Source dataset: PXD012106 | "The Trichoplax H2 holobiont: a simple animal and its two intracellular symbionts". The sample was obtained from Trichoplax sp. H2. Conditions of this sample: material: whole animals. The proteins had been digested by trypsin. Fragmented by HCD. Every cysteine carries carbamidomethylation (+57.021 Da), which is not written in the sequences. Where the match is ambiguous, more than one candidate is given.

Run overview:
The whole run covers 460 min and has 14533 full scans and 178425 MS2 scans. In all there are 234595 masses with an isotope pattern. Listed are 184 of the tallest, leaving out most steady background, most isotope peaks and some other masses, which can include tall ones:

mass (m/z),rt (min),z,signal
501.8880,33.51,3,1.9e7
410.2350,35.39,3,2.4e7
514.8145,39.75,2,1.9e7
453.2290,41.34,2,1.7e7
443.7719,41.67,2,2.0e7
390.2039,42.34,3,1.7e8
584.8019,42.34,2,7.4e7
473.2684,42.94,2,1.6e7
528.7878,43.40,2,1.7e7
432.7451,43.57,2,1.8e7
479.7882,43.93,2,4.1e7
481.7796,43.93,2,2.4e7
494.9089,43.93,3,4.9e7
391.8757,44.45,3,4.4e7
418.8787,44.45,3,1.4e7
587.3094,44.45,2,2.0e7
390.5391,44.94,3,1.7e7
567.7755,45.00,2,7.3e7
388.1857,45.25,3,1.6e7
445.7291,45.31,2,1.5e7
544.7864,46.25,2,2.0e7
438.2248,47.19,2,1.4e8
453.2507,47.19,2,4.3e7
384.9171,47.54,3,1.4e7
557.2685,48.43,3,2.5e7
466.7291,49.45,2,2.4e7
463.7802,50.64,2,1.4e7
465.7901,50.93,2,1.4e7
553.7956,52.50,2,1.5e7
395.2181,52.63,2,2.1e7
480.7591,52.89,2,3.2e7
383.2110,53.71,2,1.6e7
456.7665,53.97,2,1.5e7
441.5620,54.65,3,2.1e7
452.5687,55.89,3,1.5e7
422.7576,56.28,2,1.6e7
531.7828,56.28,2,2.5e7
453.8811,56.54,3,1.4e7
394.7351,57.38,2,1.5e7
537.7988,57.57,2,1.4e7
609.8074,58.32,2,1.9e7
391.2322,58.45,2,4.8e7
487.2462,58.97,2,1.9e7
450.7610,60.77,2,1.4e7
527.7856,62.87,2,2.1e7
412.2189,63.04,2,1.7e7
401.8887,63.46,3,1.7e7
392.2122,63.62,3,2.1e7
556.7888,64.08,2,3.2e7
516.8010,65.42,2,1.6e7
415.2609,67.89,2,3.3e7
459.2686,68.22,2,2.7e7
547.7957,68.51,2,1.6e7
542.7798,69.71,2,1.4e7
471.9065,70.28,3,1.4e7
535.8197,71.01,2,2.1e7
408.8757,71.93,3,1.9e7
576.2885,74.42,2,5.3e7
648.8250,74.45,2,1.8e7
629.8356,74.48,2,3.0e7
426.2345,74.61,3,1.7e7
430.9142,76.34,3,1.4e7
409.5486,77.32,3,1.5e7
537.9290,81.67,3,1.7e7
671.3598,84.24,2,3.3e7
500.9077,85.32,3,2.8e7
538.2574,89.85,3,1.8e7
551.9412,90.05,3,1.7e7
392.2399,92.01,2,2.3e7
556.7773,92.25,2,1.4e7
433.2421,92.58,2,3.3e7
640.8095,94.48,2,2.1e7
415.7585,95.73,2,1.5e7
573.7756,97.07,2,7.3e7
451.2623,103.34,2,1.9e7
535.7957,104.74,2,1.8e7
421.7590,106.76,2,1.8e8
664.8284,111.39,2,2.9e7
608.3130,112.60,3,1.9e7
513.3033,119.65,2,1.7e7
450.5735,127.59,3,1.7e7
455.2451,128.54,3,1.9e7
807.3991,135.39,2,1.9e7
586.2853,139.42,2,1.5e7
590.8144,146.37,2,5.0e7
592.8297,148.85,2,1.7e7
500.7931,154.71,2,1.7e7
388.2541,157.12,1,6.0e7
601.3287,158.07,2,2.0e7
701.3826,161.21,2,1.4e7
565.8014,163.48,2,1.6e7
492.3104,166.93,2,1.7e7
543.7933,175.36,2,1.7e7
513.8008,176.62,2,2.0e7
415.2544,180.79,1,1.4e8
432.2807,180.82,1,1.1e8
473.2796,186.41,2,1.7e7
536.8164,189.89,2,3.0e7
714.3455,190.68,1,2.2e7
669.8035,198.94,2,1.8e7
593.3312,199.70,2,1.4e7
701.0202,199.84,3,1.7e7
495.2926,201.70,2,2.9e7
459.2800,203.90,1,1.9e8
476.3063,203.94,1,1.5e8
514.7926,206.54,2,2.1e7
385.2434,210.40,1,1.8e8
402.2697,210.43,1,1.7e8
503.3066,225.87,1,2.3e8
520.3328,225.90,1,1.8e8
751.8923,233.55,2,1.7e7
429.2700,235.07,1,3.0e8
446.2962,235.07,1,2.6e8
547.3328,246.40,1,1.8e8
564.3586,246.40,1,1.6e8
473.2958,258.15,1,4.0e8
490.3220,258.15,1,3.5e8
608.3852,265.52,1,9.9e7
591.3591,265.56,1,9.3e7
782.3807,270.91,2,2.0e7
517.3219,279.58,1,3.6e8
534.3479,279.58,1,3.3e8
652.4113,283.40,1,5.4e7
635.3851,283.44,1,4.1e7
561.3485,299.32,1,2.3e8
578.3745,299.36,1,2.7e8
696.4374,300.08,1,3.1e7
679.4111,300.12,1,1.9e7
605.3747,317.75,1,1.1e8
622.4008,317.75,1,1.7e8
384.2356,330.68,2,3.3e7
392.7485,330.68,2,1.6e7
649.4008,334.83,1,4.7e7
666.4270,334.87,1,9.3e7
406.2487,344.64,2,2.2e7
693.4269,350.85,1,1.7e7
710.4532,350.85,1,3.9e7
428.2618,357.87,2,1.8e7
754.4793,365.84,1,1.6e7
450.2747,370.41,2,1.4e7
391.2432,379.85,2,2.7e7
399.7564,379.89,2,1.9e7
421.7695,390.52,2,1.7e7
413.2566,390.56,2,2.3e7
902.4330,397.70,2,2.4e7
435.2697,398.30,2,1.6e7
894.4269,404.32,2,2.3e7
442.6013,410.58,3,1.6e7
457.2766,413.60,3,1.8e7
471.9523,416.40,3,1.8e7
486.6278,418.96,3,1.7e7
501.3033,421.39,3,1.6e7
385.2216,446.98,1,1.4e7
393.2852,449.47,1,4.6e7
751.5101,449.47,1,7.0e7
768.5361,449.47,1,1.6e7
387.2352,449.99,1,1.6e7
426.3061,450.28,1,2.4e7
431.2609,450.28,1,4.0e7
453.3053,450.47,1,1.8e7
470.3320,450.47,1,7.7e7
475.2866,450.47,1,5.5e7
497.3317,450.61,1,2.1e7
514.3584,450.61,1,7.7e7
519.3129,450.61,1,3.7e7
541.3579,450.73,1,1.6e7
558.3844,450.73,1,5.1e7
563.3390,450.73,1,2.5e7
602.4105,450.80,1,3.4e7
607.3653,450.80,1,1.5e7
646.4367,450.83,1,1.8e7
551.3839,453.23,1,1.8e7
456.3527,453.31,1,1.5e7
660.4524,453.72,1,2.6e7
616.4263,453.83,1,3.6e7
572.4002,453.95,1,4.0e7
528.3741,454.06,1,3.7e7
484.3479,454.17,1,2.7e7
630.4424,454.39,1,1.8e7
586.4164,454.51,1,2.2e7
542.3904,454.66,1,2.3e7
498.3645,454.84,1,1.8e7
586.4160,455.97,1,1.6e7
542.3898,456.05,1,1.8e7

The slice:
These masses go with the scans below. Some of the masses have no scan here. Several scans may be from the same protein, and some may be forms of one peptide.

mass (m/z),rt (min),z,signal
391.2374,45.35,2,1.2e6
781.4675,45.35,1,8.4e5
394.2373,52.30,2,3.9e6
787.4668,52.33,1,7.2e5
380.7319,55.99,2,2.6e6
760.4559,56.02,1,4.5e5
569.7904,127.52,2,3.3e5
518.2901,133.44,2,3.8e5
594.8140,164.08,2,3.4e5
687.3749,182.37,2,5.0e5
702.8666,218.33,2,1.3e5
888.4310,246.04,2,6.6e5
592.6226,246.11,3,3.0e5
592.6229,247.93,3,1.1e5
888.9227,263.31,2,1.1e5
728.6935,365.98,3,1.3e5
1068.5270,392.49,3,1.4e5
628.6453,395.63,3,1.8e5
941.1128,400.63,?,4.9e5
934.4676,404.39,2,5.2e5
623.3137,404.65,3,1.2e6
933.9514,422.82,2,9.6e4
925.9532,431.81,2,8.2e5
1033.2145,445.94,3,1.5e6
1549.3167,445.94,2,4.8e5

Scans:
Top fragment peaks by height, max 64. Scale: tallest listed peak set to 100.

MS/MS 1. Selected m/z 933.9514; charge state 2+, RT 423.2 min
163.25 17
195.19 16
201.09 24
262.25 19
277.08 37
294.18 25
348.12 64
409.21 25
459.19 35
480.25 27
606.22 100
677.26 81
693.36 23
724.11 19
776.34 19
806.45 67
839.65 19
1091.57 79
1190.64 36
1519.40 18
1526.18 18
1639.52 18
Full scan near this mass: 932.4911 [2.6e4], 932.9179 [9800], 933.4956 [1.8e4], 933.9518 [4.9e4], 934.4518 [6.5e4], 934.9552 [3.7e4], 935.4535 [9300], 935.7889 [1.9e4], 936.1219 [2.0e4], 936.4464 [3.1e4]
Peaks accounted for:
| m/z | ion |
|---|---|
| 606.22 | b5+ |
| 677.26 | b6+ |
| 1091.57 | y10+ |
| 806.45 | y7+ |
| 348.12 | AEM(+15.99) internal |
| 277.08 | EM(+15.99) internal |
| 1190.64 | y11+ |
| 459.19 | b4+ |
| 480.25 | y4+ |
| 409.21 | y3+ |
| 294.18 | y2+ |
| 201.09 | AE internal |
| 693.36 | y6+ |
| 776.34 | b7+ |
Plausible peptides:
- (-17.03)-QFAEM(+15.99)AVDAVLNVADFK [confident]
Protein: T-complex protein 1 subunit epsilon (TRIADDRAFT_37252, B3RQ14, Trichoplax adhaerens)

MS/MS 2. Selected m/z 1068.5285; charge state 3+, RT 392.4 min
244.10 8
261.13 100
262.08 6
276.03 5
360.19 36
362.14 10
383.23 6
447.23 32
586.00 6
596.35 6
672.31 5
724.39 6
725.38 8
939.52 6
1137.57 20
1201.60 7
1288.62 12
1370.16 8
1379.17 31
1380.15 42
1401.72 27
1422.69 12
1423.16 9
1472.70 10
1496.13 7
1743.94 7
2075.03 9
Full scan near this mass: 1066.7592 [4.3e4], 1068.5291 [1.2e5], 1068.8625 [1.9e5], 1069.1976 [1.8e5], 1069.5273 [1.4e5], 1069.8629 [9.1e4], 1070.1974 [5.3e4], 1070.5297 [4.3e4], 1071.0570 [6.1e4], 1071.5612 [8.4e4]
Peaks accounted for:
| m/z | ion |
|---|---|
| 261.13 | b2+ |
| 360.19 | b3+ |
| 447.23 | b4+ |
| 1379.17 | y26++ |
| 1401.72 | y12+ |
| 1137.57 | y21++ |
| 1288.62 | y11+ |
| 1422.69 | y27++ |
| 1370.16 | y26-H2O++ |
| 725.38 | y6+ |
| 1201.60 | y10+ |
| 596.35 | y5+ |
| 383.23 | b4-CH4SO+ |
| 939.52 | y8+ |
Plausible peptides:
- IM(+15.99)VSPDGDVTVTNDGATILSMMTIEHQIAK [probable]
Protein: T-complex protein 1 subunit epsilon (TRIADDRAFT_37252, B3RQ14, Trichoplax adhaerens)

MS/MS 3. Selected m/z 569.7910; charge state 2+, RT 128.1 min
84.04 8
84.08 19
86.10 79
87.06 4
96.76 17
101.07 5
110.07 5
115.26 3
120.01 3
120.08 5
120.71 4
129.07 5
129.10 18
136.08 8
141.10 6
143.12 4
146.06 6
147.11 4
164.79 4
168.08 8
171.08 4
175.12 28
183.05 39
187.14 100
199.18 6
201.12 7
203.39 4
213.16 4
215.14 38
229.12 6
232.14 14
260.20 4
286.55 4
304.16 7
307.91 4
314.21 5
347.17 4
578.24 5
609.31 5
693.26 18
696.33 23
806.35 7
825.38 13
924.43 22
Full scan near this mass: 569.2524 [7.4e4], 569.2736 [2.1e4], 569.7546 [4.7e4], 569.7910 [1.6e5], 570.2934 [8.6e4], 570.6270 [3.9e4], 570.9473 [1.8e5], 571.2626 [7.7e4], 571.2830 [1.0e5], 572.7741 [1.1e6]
Peaks accounted for:
| m/z | ion |
|---|---|
| 187.14 | a2+ |
| 86.10 | L/I immonium |
| 215.14 | b2+ |
| 175.12 | y1+ |
| 696.33 | y6+ |
| 924.43 | y8+ |
| 232.14 | y2+ |
| 825.38 | y7+ |
| 136.08 | Y immonium |
| 84.04 | E-H2O immonium |
| 201.12 | VE-CO internal |
| 229.12 | VE internal |
| 314.21 | b3+ |
| 609.31 | y5+ |
| 347.17 | y3+ |
| 213.16 | IV internal |
Plausible peptides:
- TIVESYVDGR [confident]
Protein: Presequence protease, mitochondrial (TRIADDRAFT_21141, B3RNZ1, Trichoplax adhaerens)

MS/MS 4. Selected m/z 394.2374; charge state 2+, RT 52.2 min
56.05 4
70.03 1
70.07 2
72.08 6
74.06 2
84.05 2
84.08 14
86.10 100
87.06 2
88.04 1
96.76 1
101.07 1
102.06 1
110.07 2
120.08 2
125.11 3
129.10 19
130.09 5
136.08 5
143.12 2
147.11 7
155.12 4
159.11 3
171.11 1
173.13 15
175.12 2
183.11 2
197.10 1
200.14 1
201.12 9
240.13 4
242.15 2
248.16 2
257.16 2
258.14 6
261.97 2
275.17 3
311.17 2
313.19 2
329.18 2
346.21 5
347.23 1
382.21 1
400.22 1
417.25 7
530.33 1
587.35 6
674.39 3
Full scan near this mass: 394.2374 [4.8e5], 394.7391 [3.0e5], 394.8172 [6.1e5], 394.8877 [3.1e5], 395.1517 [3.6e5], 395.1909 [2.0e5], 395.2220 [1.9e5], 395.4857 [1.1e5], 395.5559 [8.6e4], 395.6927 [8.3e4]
Peaks accounted for:
| m/z | ion |
|---|---|
| 86.10 | L/I immonium |
| 129.10 | y1-H2O+ |
| 173.13 | a2+ |
| 84.08 | K-NH3 immonium |
| 201.12 | b2+ |
| 147.11 | y1+ |
| 417.25 | y4+ |
| 587.35 | y6+ |
| 258.14 | b3+ |
| 346.21 | y3+ |
| 130.09 | y1-NH3+ |
| 240.13 | b3-H2O+ |
| 674.39 | y7+ |
| 275.17 | y2+ |
| 242.15 | GLA internal |
| 84.05 | Q-NH3 immonium |
| 313.19 | GLAA internal |
| 257.16 | y2-H2O+ |
| 183.11 | b2-H2O+ |
| 329.18 | y3-NH3+ |
| 143.12 | GL-CO internal |
| 530.33 | y5+ |
| 400.22 | y4-NH3+ |
| 171.11 | GL internal |
| 101.07 | Q immonium |
Plausible peptides:
- LSGLAAQK [confident]
Protein: T-complex protein 1 subunit epsilon (TRIADDRAFT_37252, B3RQ14, Trichoplax adhaerens)

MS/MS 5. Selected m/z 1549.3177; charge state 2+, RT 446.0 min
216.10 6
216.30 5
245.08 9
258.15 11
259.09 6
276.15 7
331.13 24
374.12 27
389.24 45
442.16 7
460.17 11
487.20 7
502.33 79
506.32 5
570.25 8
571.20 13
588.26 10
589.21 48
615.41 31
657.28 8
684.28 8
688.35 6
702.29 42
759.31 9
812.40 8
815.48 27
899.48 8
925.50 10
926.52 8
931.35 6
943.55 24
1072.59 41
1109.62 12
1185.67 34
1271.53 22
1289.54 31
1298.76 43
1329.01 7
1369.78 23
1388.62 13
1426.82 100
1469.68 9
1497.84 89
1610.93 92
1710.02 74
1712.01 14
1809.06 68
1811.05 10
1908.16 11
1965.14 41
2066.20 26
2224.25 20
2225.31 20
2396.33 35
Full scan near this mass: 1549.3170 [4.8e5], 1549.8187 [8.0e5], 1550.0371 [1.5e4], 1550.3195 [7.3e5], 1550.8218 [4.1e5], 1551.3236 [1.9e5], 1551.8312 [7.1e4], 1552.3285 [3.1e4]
Peaks accounted for:
| m/z | ion |
|---|---|
| 1426.82 | y13+ |
| 1610.93 | y15+ |
| 1497.84 | y14+ |
| 502.33 | y4+ |
| 1710.02 | y16+ |
| 1809.06 | y17+ |
| 589.21 | b5+ |
| 389.24 | y3+ |
| 1298.76 | y11+ |
| 702.29 | b6+ |
| 1072.59 | y9+ |
| 1965.14 | y19+ |
| 2396.33 | y24+ |
| 1185.67 | y10+ |
| 615.41 | y5+ |
| 1289.54 | b13+ |
| 815.48 | y7+ |
| 374.12 | DEE internal |
| 2066.20 | y20+ |
| 943.55 | y8+ |
| 331.13 | b3+ |
| 1369.78 | y12+ |
| 1271.53 | b13-H2O+ |
| 2224.25 | y22+ |
| 571.20 | b5-H2O+ |
| 1388.62 | b14+ |
| 460.17 | b4+ |
| 258.15 | y2-H2O+ |
| 1908.16 | y18+ |
| 245.08 | DE internal |
| 759.31 | b7+ |
| 1469.68 | b15-H2O+ |
| 926.52 | y8-NH3+ |
| 684.28 | b6-H2O+ |
| 487.20 | DEEI internal |
| 442.16 | b4-H2O+ |
| 276.15 | y2+ |
| 931.35 | b9+ |
| 216.10 | b2+ |
| 259.09 | EE internal |
Plausible peptides:
- SQDEEIGDGTTGVVVLAGALLEQAEILLEK [confident]
Protein: T-complex protein 1 subunit epsilon (TRIADDRAFT_37252, B3RQ14, Trichoplax adhaerens)

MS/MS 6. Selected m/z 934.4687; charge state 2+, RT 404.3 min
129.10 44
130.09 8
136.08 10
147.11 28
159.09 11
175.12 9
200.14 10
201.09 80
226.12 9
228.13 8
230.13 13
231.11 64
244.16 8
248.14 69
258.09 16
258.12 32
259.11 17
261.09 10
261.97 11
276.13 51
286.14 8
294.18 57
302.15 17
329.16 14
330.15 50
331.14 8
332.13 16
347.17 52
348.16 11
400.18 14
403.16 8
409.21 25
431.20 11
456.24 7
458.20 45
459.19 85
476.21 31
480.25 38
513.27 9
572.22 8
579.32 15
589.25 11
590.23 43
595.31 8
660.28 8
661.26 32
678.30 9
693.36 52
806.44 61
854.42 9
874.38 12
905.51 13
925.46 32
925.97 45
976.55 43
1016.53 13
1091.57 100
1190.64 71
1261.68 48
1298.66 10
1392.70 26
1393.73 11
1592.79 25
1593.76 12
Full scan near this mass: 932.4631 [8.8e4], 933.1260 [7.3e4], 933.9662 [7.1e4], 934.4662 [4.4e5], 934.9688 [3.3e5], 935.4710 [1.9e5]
Against scan 1, this peptide measures about 1.03 Da heavier. Recurring here: that scan's y2+, y3+, y4+, y6+, y7+, y10+ and y11+. Shifted by that mass: that scan's b6+ to 678.30.
Peaks accounted for:
| m/z | ion |
|---|---|
| 1091.57 | y10+ |
| 459.19 | b4-NH3+ |
| 201.09 | AE internal |
| 1190.64 | y11+ |
| 248.14 | a2+ |
| 806.44 | y7+ |
| 294.18 | y2+ |
| 693.36 | y6+ |
| 347.17 | b3+ |
| 276.13 | b2+ |
| 330.15 | b3-NH3+ |
| 1261.68 | y12+ |
| 458.20 | b4-H2O+ |
| 925.97 | precursor-H2O++ iso1 |
| 129.10 | y1-H2O+ |
| 976.55 | y9+ |
| 590.23 | b5-NH3+ |
| 480.25 | y4+ |
| 925.46 | precursor-H2O++ |
| 661.26 | b6-NH3+ |
| 258.12 | b2-H2O+ |
| 476.21 | b4+ |
| 147.11 | y1+ |
| 409.21 | y3+ |
| 1592.79 | y15+ |
| 259.11 | b2-NH3+ |
| 302.15 | MAV internal |
| 332.13 | AEM internal |
| 579.32 | y5+ |
| 400.18 | NVAD internal |
| 329.16 | b3-H2O+ |
| 905.51 | y8+ |
| 874.38 | b8-H2O+ |
| 589.25 | b5-H2O+ |
| 348.16 | FAE internal |
| 431.20 | EMAV internal |
| 200.14 | LN-CO internal |
| 261.09 | EM internal |
| 678.30 | b6+ |
| 130.09 | y1-NH3+ |
| 228.13 | LN internal |
| 403.16 | AEMA internal |
| 286.14 | AVD internal |
| 660.28 | b6-H2O+ |
Plausible peptides:
- QFAEMAVDAVLNVADFK [confident]
Protein: T-complex protein 1 subunit epsilon (TRIADDRAFT_37252, B3RQ14, Trichoplax adhaerens)

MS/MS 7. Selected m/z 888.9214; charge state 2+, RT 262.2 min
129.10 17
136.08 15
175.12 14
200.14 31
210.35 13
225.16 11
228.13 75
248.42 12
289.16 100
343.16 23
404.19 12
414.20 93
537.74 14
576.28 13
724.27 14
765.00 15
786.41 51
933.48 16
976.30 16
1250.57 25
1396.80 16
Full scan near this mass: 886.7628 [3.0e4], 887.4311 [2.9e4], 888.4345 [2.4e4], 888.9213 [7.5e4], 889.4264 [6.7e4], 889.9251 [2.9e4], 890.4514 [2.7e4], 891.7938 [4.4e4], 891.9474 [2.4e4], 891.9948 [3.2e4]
Peaks accounted for:
| m/z | ion |
|---|---|
| 289.16 | y2+ |
| 414.20 | b4+ |
| 228.13 | b2+ |
| 786.41 | y7+ |
| 200.14 | a2+ |
| 1250.57 | y11+ |
| 343.16 | b3+ |
| 933.48 | y8+ |
| 175.12 | y1+ |
| 576.28 | y5+ |
| 404.19 | y3+ |
Plausible peptides:
- NLDAISDDFPITAN(+0.98)NR [probable]
- NLDAISDDFPITANN(+0.98)R [unlikely]
Same sequence; the site is what is uncertain.
Protein: T-complex protein 1 subunit epsilon (TRIADDRAFT_37252, B3RQ14, Trichoplax adhaerens)

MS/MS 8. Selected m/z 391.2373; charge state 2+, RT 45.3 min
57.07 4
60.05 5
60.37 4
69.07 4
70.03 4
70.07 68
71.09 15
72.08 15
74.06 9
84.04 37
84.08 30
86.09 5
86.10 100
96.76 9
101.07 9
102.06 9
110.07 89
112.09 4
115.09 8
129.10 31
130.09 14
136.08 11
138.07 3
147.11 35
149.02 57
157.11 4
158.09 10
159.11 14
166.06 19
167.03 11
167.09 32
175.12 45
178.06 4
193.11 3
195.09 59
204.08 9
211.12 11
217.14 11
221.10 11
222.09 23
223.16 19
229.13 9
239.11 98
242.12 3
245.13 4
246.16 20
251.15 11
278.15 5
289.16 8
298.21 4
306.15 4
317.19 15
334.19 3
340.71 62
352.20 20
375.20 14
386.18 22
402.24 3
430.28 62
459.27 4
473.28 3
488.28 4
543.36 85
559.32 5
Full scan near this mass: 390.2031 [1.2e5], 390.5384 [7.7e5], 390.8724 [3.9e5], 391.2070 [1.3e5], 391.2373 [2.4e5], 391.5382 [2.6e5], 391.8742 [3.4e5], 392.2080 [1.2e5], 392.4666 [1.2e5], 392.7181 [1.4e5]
Peaks accounted for:
| m/z | ion |
|---|---|
| 86.10 | L/I immonium |
| 239.11 | b2+ |
| 110.07 | H immonium |
| 543.36 | y5+ |
| 430.28 | y4+ |
| 340.71 | y6++ |
| 175.12 | y1+ |
| 246.16 | y2+ |
| 352.20 | b3+ |
| 223.16 | HI-CO internal |
| 317.19 | y3+ |
| 211.12 | a2+ |
| 221.10 | b2-H2O+ |
| 251.15 | HI internal |
| 158.09 | y1-NH3+ |
| 74.06 | a1+ |
| 229.13 | y2-NH3+ |
| 298.21 | ILA internal |
| 157.11 | y1-H2O+ |
| 112.09 | R-NH3 immonium |
| 334.19 | b3-H2O+ |
Plausible peptides:
- THILAAR [confident]
Protein: T-complex protein 1 subunit epsilon (TRIADDRAFT_37252, B3RQ14, Trichoplax adhaerens)
Further peaks fit a co-eluting peptide: GRGDPQALEAR (3+, m/z 390.54): y3+ 375.20, b4+ 386.18, y4+ 488.28, y5+ 559.32

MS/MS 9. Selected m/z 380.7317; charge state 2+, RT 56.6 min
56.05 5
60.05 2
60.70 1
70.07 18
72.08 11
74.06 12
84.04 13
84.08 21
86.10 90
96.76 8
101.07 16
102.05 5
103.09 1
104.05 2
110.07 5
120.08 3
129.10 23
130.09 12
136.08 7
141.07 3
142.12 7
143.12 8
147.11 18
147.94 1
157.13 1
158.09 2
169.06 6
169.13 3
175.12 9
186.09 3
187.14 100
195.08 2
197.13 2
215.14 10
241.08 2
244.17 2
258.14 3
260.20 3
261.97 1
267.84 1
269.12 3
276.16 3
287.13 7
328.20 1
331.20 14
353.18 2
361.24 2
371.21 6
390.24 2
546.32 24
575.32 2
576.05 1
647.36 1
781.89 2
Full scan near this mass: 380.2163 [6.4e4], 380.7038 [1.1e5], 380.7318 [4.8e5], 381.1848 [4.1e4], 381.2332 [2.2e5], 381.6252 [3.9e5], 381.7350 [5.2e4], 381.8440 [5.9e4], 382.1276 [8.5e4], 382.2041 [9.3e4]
Peaks accounted for:
| m/z | ion |
|---|---|
| 187.14 | a2+ |
| 86.10 | L/I immonium |
| 546.32 | y5+ |
| 129.10 | y1-H2O+ |
| 84.08 | K-NH3 immonium |
| 147.11 | y1+ |
| 130.09 | y1-NH3+ |
| 74.06 | a1+ |
| 215.14 | b2+ |
| 287.13 | ANT internal |
| 186.09 | AN internal |
| 269.12 | ANT-H2O internal |
| 260.20 | y2+ |
| 197.13 | b2-H2O+ |
| 361.24 | y3+ |
| 158.09 | AN-CO internal |
Plausible peptides:
- TIANTLK [likely]
Protein: T-complex protein 1 subunit epsilon (TRIADDRAFT_37252, B3RQ14, Trichoplax adhaerens), if the peptide is right

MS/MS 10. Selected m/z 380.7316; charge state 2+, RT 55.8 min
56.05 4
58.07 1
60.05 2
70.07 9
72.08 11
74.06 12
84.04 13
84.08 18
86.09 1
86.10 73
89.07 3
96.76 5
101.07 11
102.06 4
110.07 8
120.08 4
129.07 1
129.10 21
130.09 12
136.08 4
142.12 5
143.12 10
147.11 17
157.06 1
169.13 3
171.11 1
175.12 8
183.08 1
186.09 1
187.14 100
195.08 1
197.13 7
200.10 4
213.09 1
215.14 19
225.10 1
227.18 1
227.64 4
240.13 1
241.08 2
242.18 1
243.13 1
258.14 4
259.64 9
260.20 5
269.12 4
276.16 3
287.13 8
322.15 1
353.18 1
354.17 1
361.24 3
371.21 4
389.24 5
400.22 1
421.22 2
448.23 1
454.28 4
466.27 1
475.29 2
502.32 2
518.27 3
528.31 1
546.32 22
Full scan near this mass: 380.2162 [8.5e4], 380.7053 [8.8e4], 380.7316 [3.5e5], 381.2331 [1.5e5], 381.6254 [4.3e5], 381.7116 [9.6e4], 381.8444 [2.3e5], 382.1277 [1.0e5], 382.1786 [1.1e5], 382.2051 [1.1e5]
Peaks accounted for:
| m/z | ion |
|---|---|
| 187.14 | a2+ |
| 86.10 | L/I immonium |
| 546.32 | y5+ |
| 129.10 | y1-H2O+ |
| 215.14 | b2+ |
| 84.08 | K-NH3 immonium |
| 147.11 | y1+ |
| 74.06 | a1+ |
| 130.09 | y1-NH3+ |
| 287.13 | ANT internal |
| 197.13 | b2-H2O+ |
| 260.20 | y2+ |
| 269.12 | ANT-H2O internal |
| 361.24 | y3+ |
| 475.29 | y4+ |
| 400.22 | b4+ |
| 528.31 | y5-H2O+ |
| 186.09 | AN internal |
| 242.18 | y2-H2O+ |
Plausible peptides:
- TIANTLK [probable]
Protein: T-complex protein 1 subunit epsilon (TRIADDRAFT_37252, B3RQ14, Trichoplax adhaerens)

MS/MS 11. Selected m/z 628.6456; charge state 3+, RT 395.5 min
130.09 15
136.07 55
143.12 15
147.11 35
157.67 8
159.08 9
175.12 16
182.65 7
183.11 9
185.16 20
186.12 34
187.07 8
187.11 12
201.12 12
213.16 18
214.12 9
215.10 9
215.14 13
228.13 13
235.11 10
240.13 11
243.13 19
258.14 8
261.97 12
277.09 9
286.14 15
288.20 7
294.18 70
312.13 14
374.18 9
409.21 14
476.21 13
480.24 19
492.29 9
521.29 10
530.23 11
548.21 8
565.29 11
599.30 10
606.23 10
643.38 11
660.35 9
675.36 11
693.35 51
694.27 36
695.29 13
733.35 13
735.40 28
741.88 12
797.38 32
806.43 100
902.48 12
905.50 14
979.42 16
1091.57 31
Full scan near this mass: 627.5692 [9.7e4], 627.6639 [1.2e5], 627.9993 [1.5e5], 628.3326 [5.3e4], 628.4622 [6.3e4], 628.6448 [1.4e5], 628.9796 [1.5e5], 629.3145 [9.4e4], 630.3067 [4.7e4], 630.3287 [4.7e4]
Relative to scan 6, this peptide measures about 15.99 Da heavier. Shared peaks include that scan's y1+, y2+, y3+, y4+, y6+, y7+, y8+ and y10+.
Peaks accounted for:
| m/z | ion |
|---|---|
| 806.43 | y7+ |
| 294.18 | y2+ |
| 693.35 | y6+ |
| 694.27 | b6+ |
| 147.11 | y1+ |
| 1091.57 | y10+ |
| 480.24 | y4+ |
| 979.42 | b9+ |
| 286.14 | AVD internal |
| 130.09 | y1-NH3+ |
| 905.50 | y8+ |
| 409.21 | y3+ |
| 476.21 | b4+ |
| 606.23 | b5-NH3+ |
Plausible peptides:
- QFAEM(+15.99)AVDAVLNVADFK [confident]
Protein: T-complex protein 1 subunit epsilon (TRIADDRAFT_37252, B3RQ14, Trichoplax adhaerens)

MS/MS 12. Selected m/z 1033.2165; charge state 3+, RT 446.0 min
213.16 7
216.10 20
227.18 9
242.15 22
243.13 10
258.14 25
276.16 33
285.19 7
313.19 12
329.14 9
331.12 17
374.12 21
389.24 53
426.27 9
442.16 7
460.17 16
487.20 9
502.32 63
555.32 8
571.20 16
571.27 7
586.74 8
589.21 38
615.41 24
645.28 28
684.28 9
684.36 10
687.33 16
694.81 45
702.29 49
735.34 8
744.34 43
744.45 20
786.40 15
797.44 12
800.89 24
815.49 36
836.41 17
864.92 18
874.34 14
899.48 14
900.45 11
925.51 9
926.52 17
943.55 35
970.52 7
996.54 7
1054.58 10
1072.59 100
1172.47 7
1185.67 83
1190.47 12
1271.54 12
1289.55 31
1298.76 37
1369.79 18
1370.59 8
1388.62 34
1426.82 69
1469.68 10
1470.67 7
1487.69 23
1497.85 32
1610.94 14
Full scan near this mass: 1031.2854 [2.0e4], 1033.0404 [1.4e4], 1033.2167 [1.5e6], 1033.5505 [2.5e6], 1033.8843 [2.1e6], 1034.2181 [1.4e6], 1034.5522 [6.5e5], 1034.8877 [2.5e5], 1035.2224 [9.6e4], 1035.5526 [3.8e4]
Same neutral mass as scan 5, at another charge and at about the same time. The peaks in common include scan 5's y8+, y9+, y10+, y11+, y12+, y13+, y14+ and y15+.
Peaks accounted for:
| m/z | ion |
|---|---|
| 1072.59 | y9+ |
| 1185.67 | y10+ |
| 1426.82 | y13+ |
| 502.32 | y4+ |
| 389.24 | y3+ |
| 702.29 | b6+ |
| 589.21 | b5+ |
| 1298.76 | y11+ |
| 815.49 | y7+ |
| 943.55 | y8+ |
| 1388.62 | b14+ |
| 276.16 | y2+ |
| 1497.85 | y14+ |
| 1289.55 | b13+ |
| 258.14 | y2-H2O+ |
| 615.41 | y5+ |
| 1487.69 | b15+ |
| 242.15 | LAG internal |
| 374.12 | DEE internal |
| 744.45 | y6+ |
| 216.10 | b2+ |
| 1369.79 | y12+ |
| 331.12 | b3+ |
| 926.52 | y8-NH3+ |
| 460.17 | b4+ |
| 571.20 | b5-H2O+ |
| 874.34 | b8+ |
| 1610.94 | y15+ |
| 1190.47 | b12+ |
| 313.19 | LAGA internal |
| 1271.54 | b13-H2O+ |
| 1469.68 | b15-H2O+ |
| 1054.58 | y9-H2O+ |
| 243.13 | EI internal |
| 684.28 | b6-H2O+ |
| 329.14 | EQA internal |
| 487.20 | DEEI internal |
| 227.18 | LL internal |
| 1172.47 | b12-H2O+ |
| 442.16 | b4-H2O+ |
| 213.16 | VL internal |
| 1470.67 | b15-NH3+ |
Plausible peptides:
- SQDEEIGDGTTGVVVLAGALLEQAEILLEK [probable]
Protein: T-complex protein 1 subunit epsilon (TRIADDRAFT_37252, B3RQ14, Trichoplax adhaerens)

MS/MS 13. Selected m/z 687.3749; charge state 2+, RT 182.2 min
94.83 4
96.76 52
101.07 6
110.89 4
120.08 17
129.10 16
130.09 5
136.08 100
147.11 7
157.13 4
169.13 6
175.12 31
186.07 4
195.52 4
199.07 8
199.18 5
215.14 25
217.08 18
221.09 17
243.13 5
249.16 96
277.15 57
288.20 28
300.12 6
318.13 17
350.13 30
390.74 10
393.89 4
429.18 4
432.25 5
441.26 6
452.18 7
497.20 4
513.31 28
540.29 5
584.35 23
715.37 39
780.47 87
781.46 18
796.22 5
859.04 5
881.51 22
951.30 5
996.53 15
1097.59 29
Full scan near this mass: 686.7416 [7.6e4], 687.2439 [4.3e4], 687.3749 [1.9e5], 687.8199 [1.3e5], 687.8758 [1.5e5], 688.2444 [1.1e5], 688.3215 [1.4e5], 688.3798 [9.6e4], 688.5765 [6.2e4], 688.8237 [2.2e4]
Peaks accounted for:
| m/z | ion |
|---|---|
| 136.08 | Y immonium |
| 249.16 | a2+ |
| 780.47 | y7+ |
| 277.15 | b2+ |
| 175.12 | y1+ |
| 1097.59 | y10+ |
| 513.31 | y4+ |
| 215.14 | LT internal |
| 584.35 | y5+ |
| 881.51 | y8+ |
| 217.08 | TD internal |
| 318.13 | TDT internal |
| 996.53 | y9+ |
| 390.74 | y7++ |
| 199.07 | TD-H2O internal |
| 441.26 | y8++ |
| 300.12 | TDT-H2O internal |
| 101.07 | Q immonium |
| 540.29 | y10-H2O++ |
| 432.25 | y8-H2O++ |
Plausible peptides:
- YLTDTPVAPLQR [confident]
Protein: Presequence protease, mitochondrial (TRIADDRAFT_21141, B3RNZ1, Trichoplax adhaerens)

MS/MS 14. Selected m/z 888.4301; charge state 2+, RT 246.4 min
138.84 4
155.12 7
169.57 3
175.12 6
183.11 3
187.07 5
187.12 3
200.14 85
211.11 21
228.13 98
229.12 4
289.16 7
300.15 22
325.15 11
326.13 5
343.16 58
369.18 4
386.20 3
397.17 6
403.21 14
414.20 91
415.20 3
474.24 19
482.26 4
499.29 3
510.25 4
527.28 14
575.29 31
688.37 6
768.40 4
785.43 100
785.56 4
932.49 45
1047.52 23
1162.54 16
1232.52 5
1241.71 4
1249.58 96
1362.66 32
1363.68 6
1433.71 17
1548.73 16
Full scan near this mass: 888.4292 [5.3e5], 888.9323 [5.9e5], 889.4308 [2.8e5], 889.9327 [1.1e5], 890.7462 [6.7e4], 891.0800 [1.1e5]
Compared with scan 7, the neutral mass is about 0.98 Da lighter. Recurring here: scan 7's b2+, b3+, b4+, y1+ and y2+. Shifted by that mass: that scan's y3+ to 403.21, y5+ to 575.29, y7+ to 785.43, y8+ to 932.49, y11+ to 1249.58.
Peaks accounted for:
| m/z | ion |
|---|---|
| 785.43 | y7+ |
| 228.13 | b2+ |
| 1249.58 | y11+ |
| 414.20 | b4+ |
| 200.14 | a2+ |
| 343.16 | b3+ |
| 932.49 | y8+ |
| 1362.66 | y12+ |
| 575.29 | y5+ |
| 1047.52 | y9+ |
| 300.15 | LDA internal |
| 211.11 | b2-NH3+ |
| 474.24 | y4+ |
| 1433.71 | y13+ |
| 1162.54 | y10+ |
| 1548.73 | y14+ |
| 403.21 | y3+ |
| 527.28 | b5+ |
| 325.15 | b3-H2O+ |
| 289.16 | y2+ |
| 175.12 | y1+ |
| 397.17 | b4-NH3+ |
| 688.37 | y6+ |
| 326.13 | b3-NH3+ |
| 187.07 | DA internal |
| 510.25 | b5-NH3+ |
| 768.40 | y7-NH3+ |
| 229.12 | LD internal |
| 386.20 | a4+ |
| 499.29 | a5+ |
Plausible peptides:
- NLDAISDDFPITANNR [confident]
Protein: T-complex protein 1 subunit epsilon (TRIADDRAFT_37252, B3RQ14, Trichoplax adhaerens)

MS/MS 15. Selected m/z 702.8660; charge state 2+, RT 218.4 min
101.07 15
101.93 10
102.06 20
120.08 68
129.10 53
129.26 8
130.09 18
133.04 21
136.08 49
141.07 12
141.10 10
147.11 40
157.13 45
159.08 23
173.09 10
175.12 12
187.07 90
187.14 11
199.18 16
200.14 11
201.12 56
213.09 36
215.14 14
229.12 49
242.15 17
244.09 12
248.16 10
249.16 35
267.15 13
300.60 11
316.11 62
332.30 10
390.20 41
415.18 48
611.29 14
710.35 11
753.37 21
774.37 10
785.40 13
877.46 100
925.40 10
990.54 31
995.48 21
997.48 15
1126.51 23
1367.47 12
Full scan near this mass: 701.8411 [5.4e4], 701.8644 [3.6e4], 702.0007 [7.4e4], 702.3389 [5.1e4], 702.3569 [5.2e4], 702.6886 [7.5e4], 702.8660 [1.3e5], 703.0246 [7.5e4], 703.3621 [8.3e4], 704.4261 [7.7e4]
Peaks accounted for:
| m/z | ion |
|---|---|
| 877.46 | y7+ |
| 187.07 | b2+ |
| 316.11 | b3+ |
| 129.10 | y1-H2O+ |
| 136.08 | Y immonium |
| 415.18 | b4+ |
| 147.11 | y1+ |
| 990.54 | y8+ |
| 159.08 | a2+ |
| 102.06 | E immonium |
| 130.09 | y1-NH3+ |
Plausible peptides:
- GEEVIPYEEVIK [probable]
Protein: Presequence protease, mitochondrial (TRIADDRAFT_21141, B3RNZ1, Trichoplax adhaerens)
Further peaks fit a co-eluting peptide: RPNQDVTAEDLITYVNEK (3+, m/z 702.36): y3+ 390.20, b5+ 611.29, b6+ 710.35, b10+ 1126.51

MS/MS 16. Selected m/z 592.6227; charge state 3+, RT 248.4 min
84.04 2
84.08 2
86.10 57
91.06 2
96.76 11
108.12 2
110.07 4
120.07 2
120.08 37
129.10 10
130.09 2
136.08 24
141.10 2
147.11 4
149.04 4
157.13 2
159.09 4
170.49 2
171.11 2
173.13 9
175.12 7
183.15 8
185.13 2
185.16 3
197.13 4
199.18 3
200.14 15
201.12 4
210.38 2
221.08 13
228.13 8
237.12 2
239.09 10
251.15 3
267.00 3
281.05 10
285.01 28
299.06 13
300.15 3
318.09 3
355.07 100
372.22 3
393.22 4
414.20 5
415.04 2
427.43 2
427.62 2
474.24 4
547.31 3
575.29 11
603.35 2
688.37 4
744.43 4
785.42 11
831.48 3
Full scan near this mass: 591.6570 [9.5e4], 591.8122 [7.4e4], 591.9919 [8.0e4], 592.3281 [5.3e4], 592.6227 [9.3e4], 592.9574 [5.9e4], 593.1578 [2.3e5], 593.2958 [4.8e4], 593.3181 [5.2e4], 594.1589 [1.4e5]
Same neutral mass as scan 14, at another charge, but 2 min later. Shared peaks include scan 14's b2+, b4+, y1+, y4+, y5+, y6+ and y7+.
Peaks accounted for:
| m/z | ion |
|---|---|
| 86.10 | L/I immonium |
| 120.08 | F immonium |
| 200.14 | a2+ |
| 785.42 | y7+ |
| 575.29 | y5+ |
| 228.13 | b2+ |
| 175.12 | y1+ |
| 414.20 | b4+ |
| 688.37 | y6+ |
| 393.22 | y7++ |
| 474.24 | y4+ |
| 300.15 | LDA internal |
| 318.09 | SDD internal |
Plausible peptides:
- NLDAISDDFPITANNR [probable]
Protein: T-complex protein 1 subunit epsilon (TRIADDRAFT_37252, B3RQ14, Trichoplax adhaerens)

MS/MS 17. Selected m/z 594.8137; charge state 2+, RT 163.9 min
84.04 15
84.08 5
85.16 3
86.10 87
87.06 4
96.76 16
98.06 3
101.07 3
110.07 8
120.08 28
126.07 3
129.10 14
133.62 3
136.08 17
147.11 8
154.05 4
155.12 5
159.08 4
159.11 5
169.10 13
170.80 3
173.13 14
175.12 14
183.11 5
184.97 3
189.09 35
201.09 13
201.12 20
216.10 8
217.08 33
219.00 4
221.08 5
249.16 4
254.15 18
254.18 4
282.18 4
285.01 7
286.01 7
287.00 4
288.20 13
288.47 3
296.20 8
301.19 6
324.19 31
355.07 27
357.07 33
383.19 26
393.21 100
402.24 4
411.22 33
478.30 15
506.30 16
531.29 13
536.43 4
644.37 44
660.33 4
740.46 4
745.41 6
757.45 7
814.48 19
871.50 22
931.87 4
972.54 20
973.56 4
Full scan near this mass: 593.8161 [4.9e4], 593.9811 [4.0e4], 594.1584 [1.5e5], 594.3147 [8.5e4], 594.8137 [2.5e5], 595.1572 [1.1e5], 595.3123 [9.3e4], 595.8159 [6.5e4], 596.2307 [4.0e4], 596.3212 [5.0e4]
Peaks accounted for:
| m/z | ion |
|---|---|
| 86.10 | L/I immonium |
| 644.37 | y5+ |
| 189.09 | a2+ |
| 217.08 | b2+ |
| 871.50 | y8+ |
| 972.54 | y9+ |
| 814.48 | y7+ |
| 84.04 | E-H2O immonium |
| 175.12 | y1+ |
| 288.20 | y2+ |
| 531.29 | y4+ |
| 216.10 | TGG internal |
| 757.45 | y6+ |
| 402.24 | y3+ |
| 87.06 | N immonium |
Plausible peptides:
- SETGGILENLR [confident]
Protein: Presequence protease, mitochondrial (TRIADDRAFT_21141, B3RNZ1, Trichoplax adhaerens)

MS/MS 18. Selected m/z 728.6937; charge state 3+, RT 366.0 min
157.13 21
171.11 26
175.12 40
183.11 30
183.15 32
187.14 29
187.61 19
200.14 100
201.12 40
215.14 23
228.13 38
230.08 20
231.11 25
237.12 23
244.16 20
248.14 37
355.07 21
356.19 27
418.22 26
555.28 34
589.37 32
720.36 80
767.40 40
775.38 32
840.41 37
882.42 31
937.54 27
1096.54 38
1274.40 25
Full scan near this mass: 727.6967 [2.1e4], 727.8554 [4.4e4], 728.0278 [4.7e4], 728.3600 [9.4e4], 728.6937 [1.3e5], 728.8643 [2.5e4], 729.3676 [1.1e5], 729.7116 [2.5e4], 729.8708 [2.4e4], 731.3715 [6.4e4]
Peaks accounted for:
| m/z | ion |
|---|---|
| 200.14 | a2+ |
| 175.12 | y1+ |
| 228.13 | b2+ |
| 840.41 | y15++ |
| 555.28 | y4+ |
| 937.54 | y8+ |
| 356.19 | b3+ |
| 418.22 | y3+ |
Plausible peptides:
- NIQFPNDDDSVGLVIHGWR picked at isotope +2 [probable]
Protein: Presequence protease, mitochondrial (TRIADDRAFT_21141, B3RNZ1, Trichoplax adhaerens)

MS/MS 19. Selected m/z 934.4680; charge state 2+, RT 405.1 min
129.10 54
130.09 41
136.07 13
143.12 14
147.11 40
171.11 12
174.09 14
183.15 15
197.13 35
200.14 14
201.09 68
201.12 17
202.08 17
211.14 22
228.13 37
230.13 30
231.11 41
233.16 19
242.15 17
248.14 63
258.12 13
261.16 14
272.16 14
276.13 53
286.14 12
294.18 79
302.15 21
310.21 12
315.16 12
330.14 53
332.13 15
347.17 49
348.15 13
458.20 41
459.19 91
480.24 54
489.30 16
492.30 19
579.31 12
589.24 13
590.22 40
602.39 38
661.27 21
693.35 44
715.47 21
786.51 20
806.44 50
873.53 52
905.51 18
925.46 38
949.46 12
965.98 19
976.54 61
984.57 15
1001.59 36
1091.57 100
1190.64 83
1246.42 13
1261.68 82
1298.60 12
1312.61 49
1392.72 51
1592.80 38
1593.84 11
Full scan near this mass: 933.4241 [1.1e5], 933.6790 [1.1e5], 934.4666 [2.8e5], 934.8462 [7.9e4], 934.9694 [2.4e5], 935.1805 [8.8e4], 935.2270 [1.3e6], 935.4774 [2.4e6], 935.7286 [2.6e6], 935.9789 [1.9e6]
The same precursor as scan 6. The peaks in common include that scan's y6+, y7+, y8+, y9+, y10+, y11+, y12+ and y15+.
Peaks accounted for:
| m/z | ion |
|---|---|
| 1091.57 | y10+ |
| 459.19 | b4-NH3+ |
| 1190.64 | y11+ |
| 1261.68 | y12+ |
| 294.18 | y2+ |
| 201.09 | AE internal |
| 248.14 | a2+ |
| 976.54 | y9+ |
| 129.10 | y1-H2O+ |
| 480.24 | y4+ |
| 276.13 | b2+ |
| 330.14 | b3-NH3+ |
| 1392.72 | y13+ |
| 806.44 | y7+ |
| 347.17 | b3+ |
| 693.35 | y6+ |
| 130.09 | y1-NH3+ |
| 458.20 | b4-H2O+ |
| 590.22 | b5-NH3+ |
| 147.11 | y1+ |
| 925.46 | precursor-H2O++ |
| 1592.80 | y15+ |
| 228.13 | LN internal |
| 302.15 | MAV internal |
| 661.27 | b6-NH3+ |
| 905.51 | y8+ |
| 332.13 | AEM internal |
| 200.14 | LN-CO internal |
| 143.12 | AV-CO internal |
| 348.15 | FAE internal |
| 258.12 | b2-H2O+ |
| 589.24 | b5-H2O+ |
| 579.31 | y5+ |
| 171.11 | AV internal |
| 286.14 | AVD internal |
Plausible peptides:
- QFAEMAVDAVLNVADFK [confident]
Protein: T-complex protein 1 subunit epsilon (TRIADDRAFT_37252, B3RQ14, Trichoplax adhaerens)
Further peaks fit a co-eluting peptide: IFQNIGVHDAEILELDERDDGDEIQSALLQLTK (4+, m/z 935.23): b2+ 261.16, y4+ 489.30, y5+ 602.39, y6+ 715.47, y7+ 786.51, y8+ 873.53, y9+ 1001.59

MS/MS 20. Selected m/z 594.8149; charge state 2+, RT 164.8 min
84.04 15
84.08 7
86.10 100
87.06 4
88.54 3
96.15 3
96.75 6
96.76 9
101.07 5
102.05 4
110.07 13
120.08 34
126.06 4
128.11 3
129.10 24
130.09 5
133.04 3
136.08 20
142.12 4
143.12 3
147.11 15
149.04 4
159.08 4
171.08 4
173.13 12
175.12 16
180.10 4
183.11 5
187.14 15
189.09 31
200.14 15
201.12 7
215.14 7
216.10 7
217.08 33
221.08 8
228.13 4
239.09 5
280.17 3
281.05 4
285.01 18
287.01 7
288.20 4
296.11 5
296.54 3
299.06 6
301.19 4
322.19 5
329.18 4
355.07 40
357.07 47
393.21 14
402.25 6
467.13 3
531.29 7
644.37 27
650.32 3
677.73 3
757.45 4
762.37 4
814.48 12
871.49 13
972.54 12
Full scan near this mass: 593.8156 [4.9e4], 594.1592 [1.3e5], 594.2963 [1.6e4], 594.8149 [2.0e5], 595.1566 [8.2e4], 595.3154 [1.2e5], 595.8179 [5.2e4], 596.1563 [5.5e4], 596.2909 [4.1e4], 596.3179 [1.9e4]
Same precursor as scan 17. Recurring here: scan 17's y2+, y3+, y4+, y5+, y6+, y7+, y8+ and y9+.
Peaks accounted for:
| m/z | ion |
|---|---|
| 86.10 | L/I immonium |
| 217.08 | b2+ |
| 189.09 | a2+ |
| 644.37 | y5+ |
| 175.12 | y1+ |
| 84.04 | E-H2O immonium |
| 871.49 | y8+ |
| 972.54 | y9+ |
| 814.48 | y7+ |
| 216.10 | TGG internal |
| 531.29 | y4+ |
| 402.25 | y3+ |
| 757.45 | y6+ |
| 102.05 | E immonium |
| 329.18 | TGGI internal |
| 288.20 | y2+ |
| 228.13 | GGI internal |
| 87.06 | N immonium |
Plausible peptides:
- SETGGILENLR [confident]
Protein: Presequence protease, mitochondrial (TRIADDRAFT_21141, B3RNZ1, Trichoplax adhaerens)

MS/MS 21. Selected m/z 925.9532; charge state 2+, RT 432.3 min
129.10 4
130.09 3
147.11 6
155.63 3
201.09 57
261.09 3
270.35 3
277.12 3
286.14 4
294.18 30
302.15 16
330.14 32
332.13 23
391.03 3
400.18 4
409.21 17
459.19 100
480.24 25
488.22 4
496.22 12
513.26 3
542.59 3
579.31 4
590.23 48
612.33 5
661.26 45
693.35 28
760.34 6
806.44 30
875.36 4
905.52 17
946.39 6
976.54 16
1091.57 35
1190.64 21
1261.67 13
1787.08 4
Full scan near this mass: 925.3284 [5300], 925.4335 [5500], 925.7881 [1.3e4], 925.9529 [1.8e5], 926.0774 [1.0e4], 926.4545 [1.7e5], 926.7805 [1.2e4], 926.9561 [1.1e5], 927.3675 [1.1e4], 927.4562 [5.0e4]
Relative to scan 1, this peptide measures about 16.00 Da lighter. Recurring here: scan 1's b4+, y2+, y3+, y4+, y6+, y7+, y10+ and y11+. Shifted by that mass: that scan's b5+ to 590.23, b6+ to 661.26, b7+ to 760.34.
Peaks accounted for:
| m/z | ion |
|---|---|
| 459.19 | b4+ |
| 201.09 | AE internal |
| 590.23 | b5+ |
| 661.26 | b6+ |
| 1091.57 | y10+ |
| 330.14 | b3+ |
| 294.18 | y2+ |
| 806.44 | y7+ |
| 693.35 | y6+ |
| 480.24 | y4+ |
| 332.13 | AEM internal |
| 1190.64 | y11+ |
| 905.52 | y8+ |
| 409.21 | y3+ |
| 302.15 | a3+ |
| 976.54 | y9+ |
| 1261.67 | y12+ |
| 946.39 | b9+ |
| 147.11 | y1+ |
| 760.34 | b7+ |
| 129.10 | y1-H2O+ |
| 875.36 | b8+ |
| 286.14 | AVD internal |
| 400.18 | NVAD internal |
| 579.31 | y5+ |
| 261.09 | EM internal |
| 130.09 | y1-NH3+ |
Plausible peptides:
- (-17.03)-QFAEMAVDAVLNVADFK [confident]
Protein: T-complex protein 1 subunit epsilon (TRIADDRAFT_37252, B3RQ14, Trichoplax adhaerens)

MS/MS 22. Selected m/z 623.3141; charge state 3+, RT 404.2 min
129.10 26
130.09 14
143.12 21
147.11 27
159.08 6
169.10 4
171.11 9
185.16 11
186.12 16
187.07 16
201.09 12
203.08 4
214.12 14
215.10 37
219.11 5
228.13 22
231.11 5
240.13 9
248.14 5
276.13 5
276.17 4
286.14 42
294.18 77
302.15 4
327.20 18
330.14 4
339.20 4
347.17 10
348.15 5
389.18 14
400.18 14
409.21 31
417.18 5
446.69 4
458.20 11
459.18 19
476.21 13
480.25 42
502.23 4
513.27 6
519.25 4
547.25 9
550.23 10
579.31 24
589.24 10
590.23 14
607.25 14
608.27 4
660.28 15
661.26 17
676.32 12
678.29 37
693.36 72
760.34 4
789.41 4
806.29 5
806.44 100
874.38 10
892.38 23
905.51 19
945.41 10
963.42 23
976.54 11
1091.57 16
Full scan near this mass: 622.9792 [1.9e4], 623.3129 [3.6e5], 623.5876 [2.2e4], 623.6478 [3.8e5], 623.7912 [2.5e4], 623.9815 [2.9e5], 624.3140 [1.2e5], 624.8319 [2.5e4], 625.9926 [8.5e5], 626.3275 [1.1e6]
Same neutral mass as scan 19, in a different charge state. The peaks in common include scan 19's y2+, y4+, y5+, y6+, y7+, y8+, y9+ and y10+.
Peaks accounted for:
| m/z | ion |
|---|---|
| 806.44 | y7+ |
| 294.18 | y2+ |
| 693.36 | y6+ |
| 286.14 | AVD internal |
| 480.25 | y4+ |
| 678.29 | b6+ |
| 215.10 | VD internal |
| 409.21 | y3+ |
| 147.11 | y1+ |
| 129.10 | y1-H2O+ |
| 579.31 | y5+ |
| 963.42 | b9+ |
| 892.38 | b8+ |
| 228.13 | LN internal |
| 143.12 | AV-CO internal |
| 459.18 | b4-NH3+ |
| 905.51 | y8+ |
| 327.20 | VLN internal |
| 661.26 | b6-NH3+ |
| 186.12 | NV-CO internal |
| 1091.57 | y10+ |
| 187.07 | DA internal |
| 660.28 | b6-H2O+ |
| 590.23 | b5-NH3+ |
| 214.12 | NV internal |
| 400.18 | NVAD internal |
| 607.25 | b5+ |
| 130.09 | y1-NH3+ |
| 476.21 | b4+ |
| 676.32 | y6-NH3+ |
| 201.09 | AE internal |
| 976.54 | y9+ |
| 458.20 | b4-H2O+ |
| 945.41 | b9-H2O+ |
| 589.24 | b5-H2O+ |
| 347.17 | b3+ |
| 874.38 | b8-H2O+ |
| 171.11 | AV internal |
| 159.08 | DA-CO internal |
| 348.15 | FAE internal |
| 219.11 | FA internal |
| 276.13 | b2+ |
| 248.14 | a2+ |
| 417.18 | MAVD internal |
| 276.17 | y2-H2O+ |
| 203.08 | MA internal |
| 330.14 | b3-NH3+ |
| 789.41 | y7-NH3+ |
Plausible peptides:
- QFAEMAVDAVLNVADFK [confident]
Protein: T-complex protein 1 subunit epsilon (TRIADDRAFT_37252, B3RQ14, Trichoplax adhaerens)

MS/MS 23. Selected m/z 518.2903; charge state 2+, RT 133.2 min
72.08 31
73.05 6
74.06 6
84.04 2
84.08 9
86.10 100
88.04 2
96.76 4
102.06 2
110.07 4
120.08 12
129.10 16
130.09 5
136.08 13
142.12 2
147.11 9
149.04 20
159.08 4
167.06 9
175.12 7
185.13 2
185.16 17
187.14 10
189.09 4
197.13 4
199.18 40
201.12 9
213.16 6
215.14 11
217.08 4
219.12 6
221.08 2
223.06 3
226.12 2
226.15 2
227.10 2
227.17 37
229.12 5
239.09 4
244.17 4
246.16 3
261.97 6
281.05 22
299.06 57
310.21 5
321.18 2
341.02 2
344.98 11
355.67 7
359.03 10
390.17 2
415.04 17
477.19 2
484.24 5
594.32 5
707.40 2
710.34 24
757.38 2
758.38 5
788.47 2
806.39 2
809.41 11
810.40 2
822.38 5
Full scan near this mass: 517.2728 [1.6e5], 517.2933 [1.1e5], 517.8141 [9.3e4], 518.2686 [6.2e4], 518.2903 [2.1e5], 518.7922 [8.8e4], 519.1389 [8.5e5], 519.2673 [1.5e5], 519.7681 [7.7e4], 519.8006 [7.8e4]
Peaks accounted for:
| m/z | ion |
|---|---|
| 86.10 | L/I immonium |
| 199.18 | a2+ |
| 227.17 | b2+ |
| 72.08 | V immonium |
| 710.34 | y6+ |
| 185.16 | IV-CO internal |
| 129.10 | y1-H2O+ |
| 136.08 | Y immonium |
| 809.41 | y7+ |
| 147.11 | y1+ |
| 84.08 | K-NH3 immonium |
| 355.67 | y6++ |
| 213.16 | IV internal |
| 484.24 | y4+ |
| 310.21 | IVP internal |
| 130.09 | y1-NH3+ |
| 197.13 | VP internal |
| 84.04 | E-H2O immonium |
| 321.18 | y3+ |
| 102.06 | E immonium |
| 227.10 | PE internal |
| 390.17 | PEY internal |
| 477.19 | PEYS internal |
Plausible peptides:
- LIVPEYSSK [confident]
Protein: Presequence protease, mitochondrial (TRIADDRAFT_21141, B3RNZ1, Trichoplax adhaerens)

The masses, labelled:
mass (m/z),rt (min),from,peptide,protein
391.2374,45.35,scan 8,THILAAR,T-complex protein 1 subunit epsilon (B3RQ14)
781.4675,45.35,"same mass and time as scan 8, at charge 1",THILAAR,T-complex protein 1 subunit epsilon (B3RQ14)
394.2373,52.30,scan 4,LSGLAAQK,T-complex protein 1 subunit epsilon (B3RQ14)
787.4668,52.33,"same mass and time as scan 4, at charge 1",LSGLAAQK,T-complex protein 1 subunit epsilon (B3RQ14)
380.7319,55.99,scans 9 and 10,TIANTLK,T-complex protein 1 subunit epsilon (B3RQ14)
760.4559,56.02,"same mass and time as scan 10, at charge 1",TIANTLK,T-complex protein 1 subunit epsilon (B3RQ14)
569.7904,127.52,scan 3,TIVESYVDGR,"Presequence protease, mitochondrial (B3RNZ1)"
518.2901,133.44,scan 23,LIVPEYSSK,"Presequence protease, mitochondrial (B3RNZ1)"
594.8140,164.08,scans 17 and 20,SETGGILENLR,"Presequence protease, mitochondrial (B3RNZ1)"
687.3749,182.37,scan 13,YLTDTPVAPLQR,"Presequence protease, mitochondrial (B3RNZ1)"
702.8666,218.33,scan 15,GEEVIPYEEVIK,"Presequence protease, mitochondrial (B3RNZ1)"
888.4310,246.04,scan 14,NLDAISDDFPITANNR,T-complex protein 1 subunit epsilon (B3RQ14)
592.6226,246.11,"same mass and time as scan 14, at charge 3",NLDAISDDFPITANNR,T-complex protein 1 subunit epsilon (B3RQ14)
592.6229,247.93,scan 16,NLDAISDDFPITANNR,T-complex protein 1 subunit epsilon (B3RQ14)
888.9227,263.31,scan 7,NLDAISDDFPITAN(+0.98)NR (site uncertain),T-complex protein 1 subunit epsilon (B3RQ14)
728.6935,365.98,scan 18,NIQFPNDDDSVGLVIHGWR picked at isotope +2,"Presequence protease, mitochondrial (B3RNZ1)"
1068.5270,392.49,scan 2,IM(+15.99)VSPDGDVTVTNDGATILSMMTIEHQIAK,T-complex protein 1 subunit epsilon (B3RQ14)
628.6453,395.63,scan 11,QFAEM(+15.99)AVDAVLNVADFK,T-complex protein 1 subunit epsilon (B3RQ14)
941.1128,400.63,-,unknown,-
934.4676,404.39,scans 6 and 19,QFAEMAVDAVLNVADFK,T-complex protein 1 subunit epsilon (B3RQ14)
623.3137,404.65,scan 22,QFAEMAVDAVLNVADFK,T-complex protein 1 subunit epsilon (B3RQ14)
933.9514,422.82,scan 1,(-17.03)-QFAEM(+15.99)AVDAVLNVADFK,T-complex protein 1 subunit epsilon (B3RQ14)
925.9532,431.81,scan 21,(-17.03)-QFAEMAVDAVLNVADFK,T-complex protein 1 subunit epsilon (B3RQ14)
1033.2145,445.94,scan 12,SQDEEIGDGTTGVVVLAGALLEQAEILLEK,T-complex protein 1 subunit epsilon (B3RQ14)
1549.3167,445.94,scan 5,SQDEEIGDGTTGVVVLAGALLEQAEILLEK,T-complex protein 1 subunit epsilon (B3RQ14)

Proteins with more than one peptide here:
- Scans 1, 2, 4, 5, 6, 7, 8, 10, 11, 12, 14, 16, 19, 21 and 22: 7 peptides of T-complex protein 1 subunit epsilon (TRIADDRAFT_37252, B3RQ14, Trichoplax adhaerens). These scans cover residues 29-50, 61-90, 98-127, 148-163 and 185-201 of its 542 residues. Scan 9 may belong here too.
- Scans 3, 13, 15, 17, 18, 20 and 23: 6 peptides of Presequence protease, mitochondrial (TRIADDRAFT_21141, B3RNZ1, Trichoplax adhaerens). These scans cover residues 182-192, 264-282, 301-312, 596-607, 784-792 and 890-899 of its 935 residues.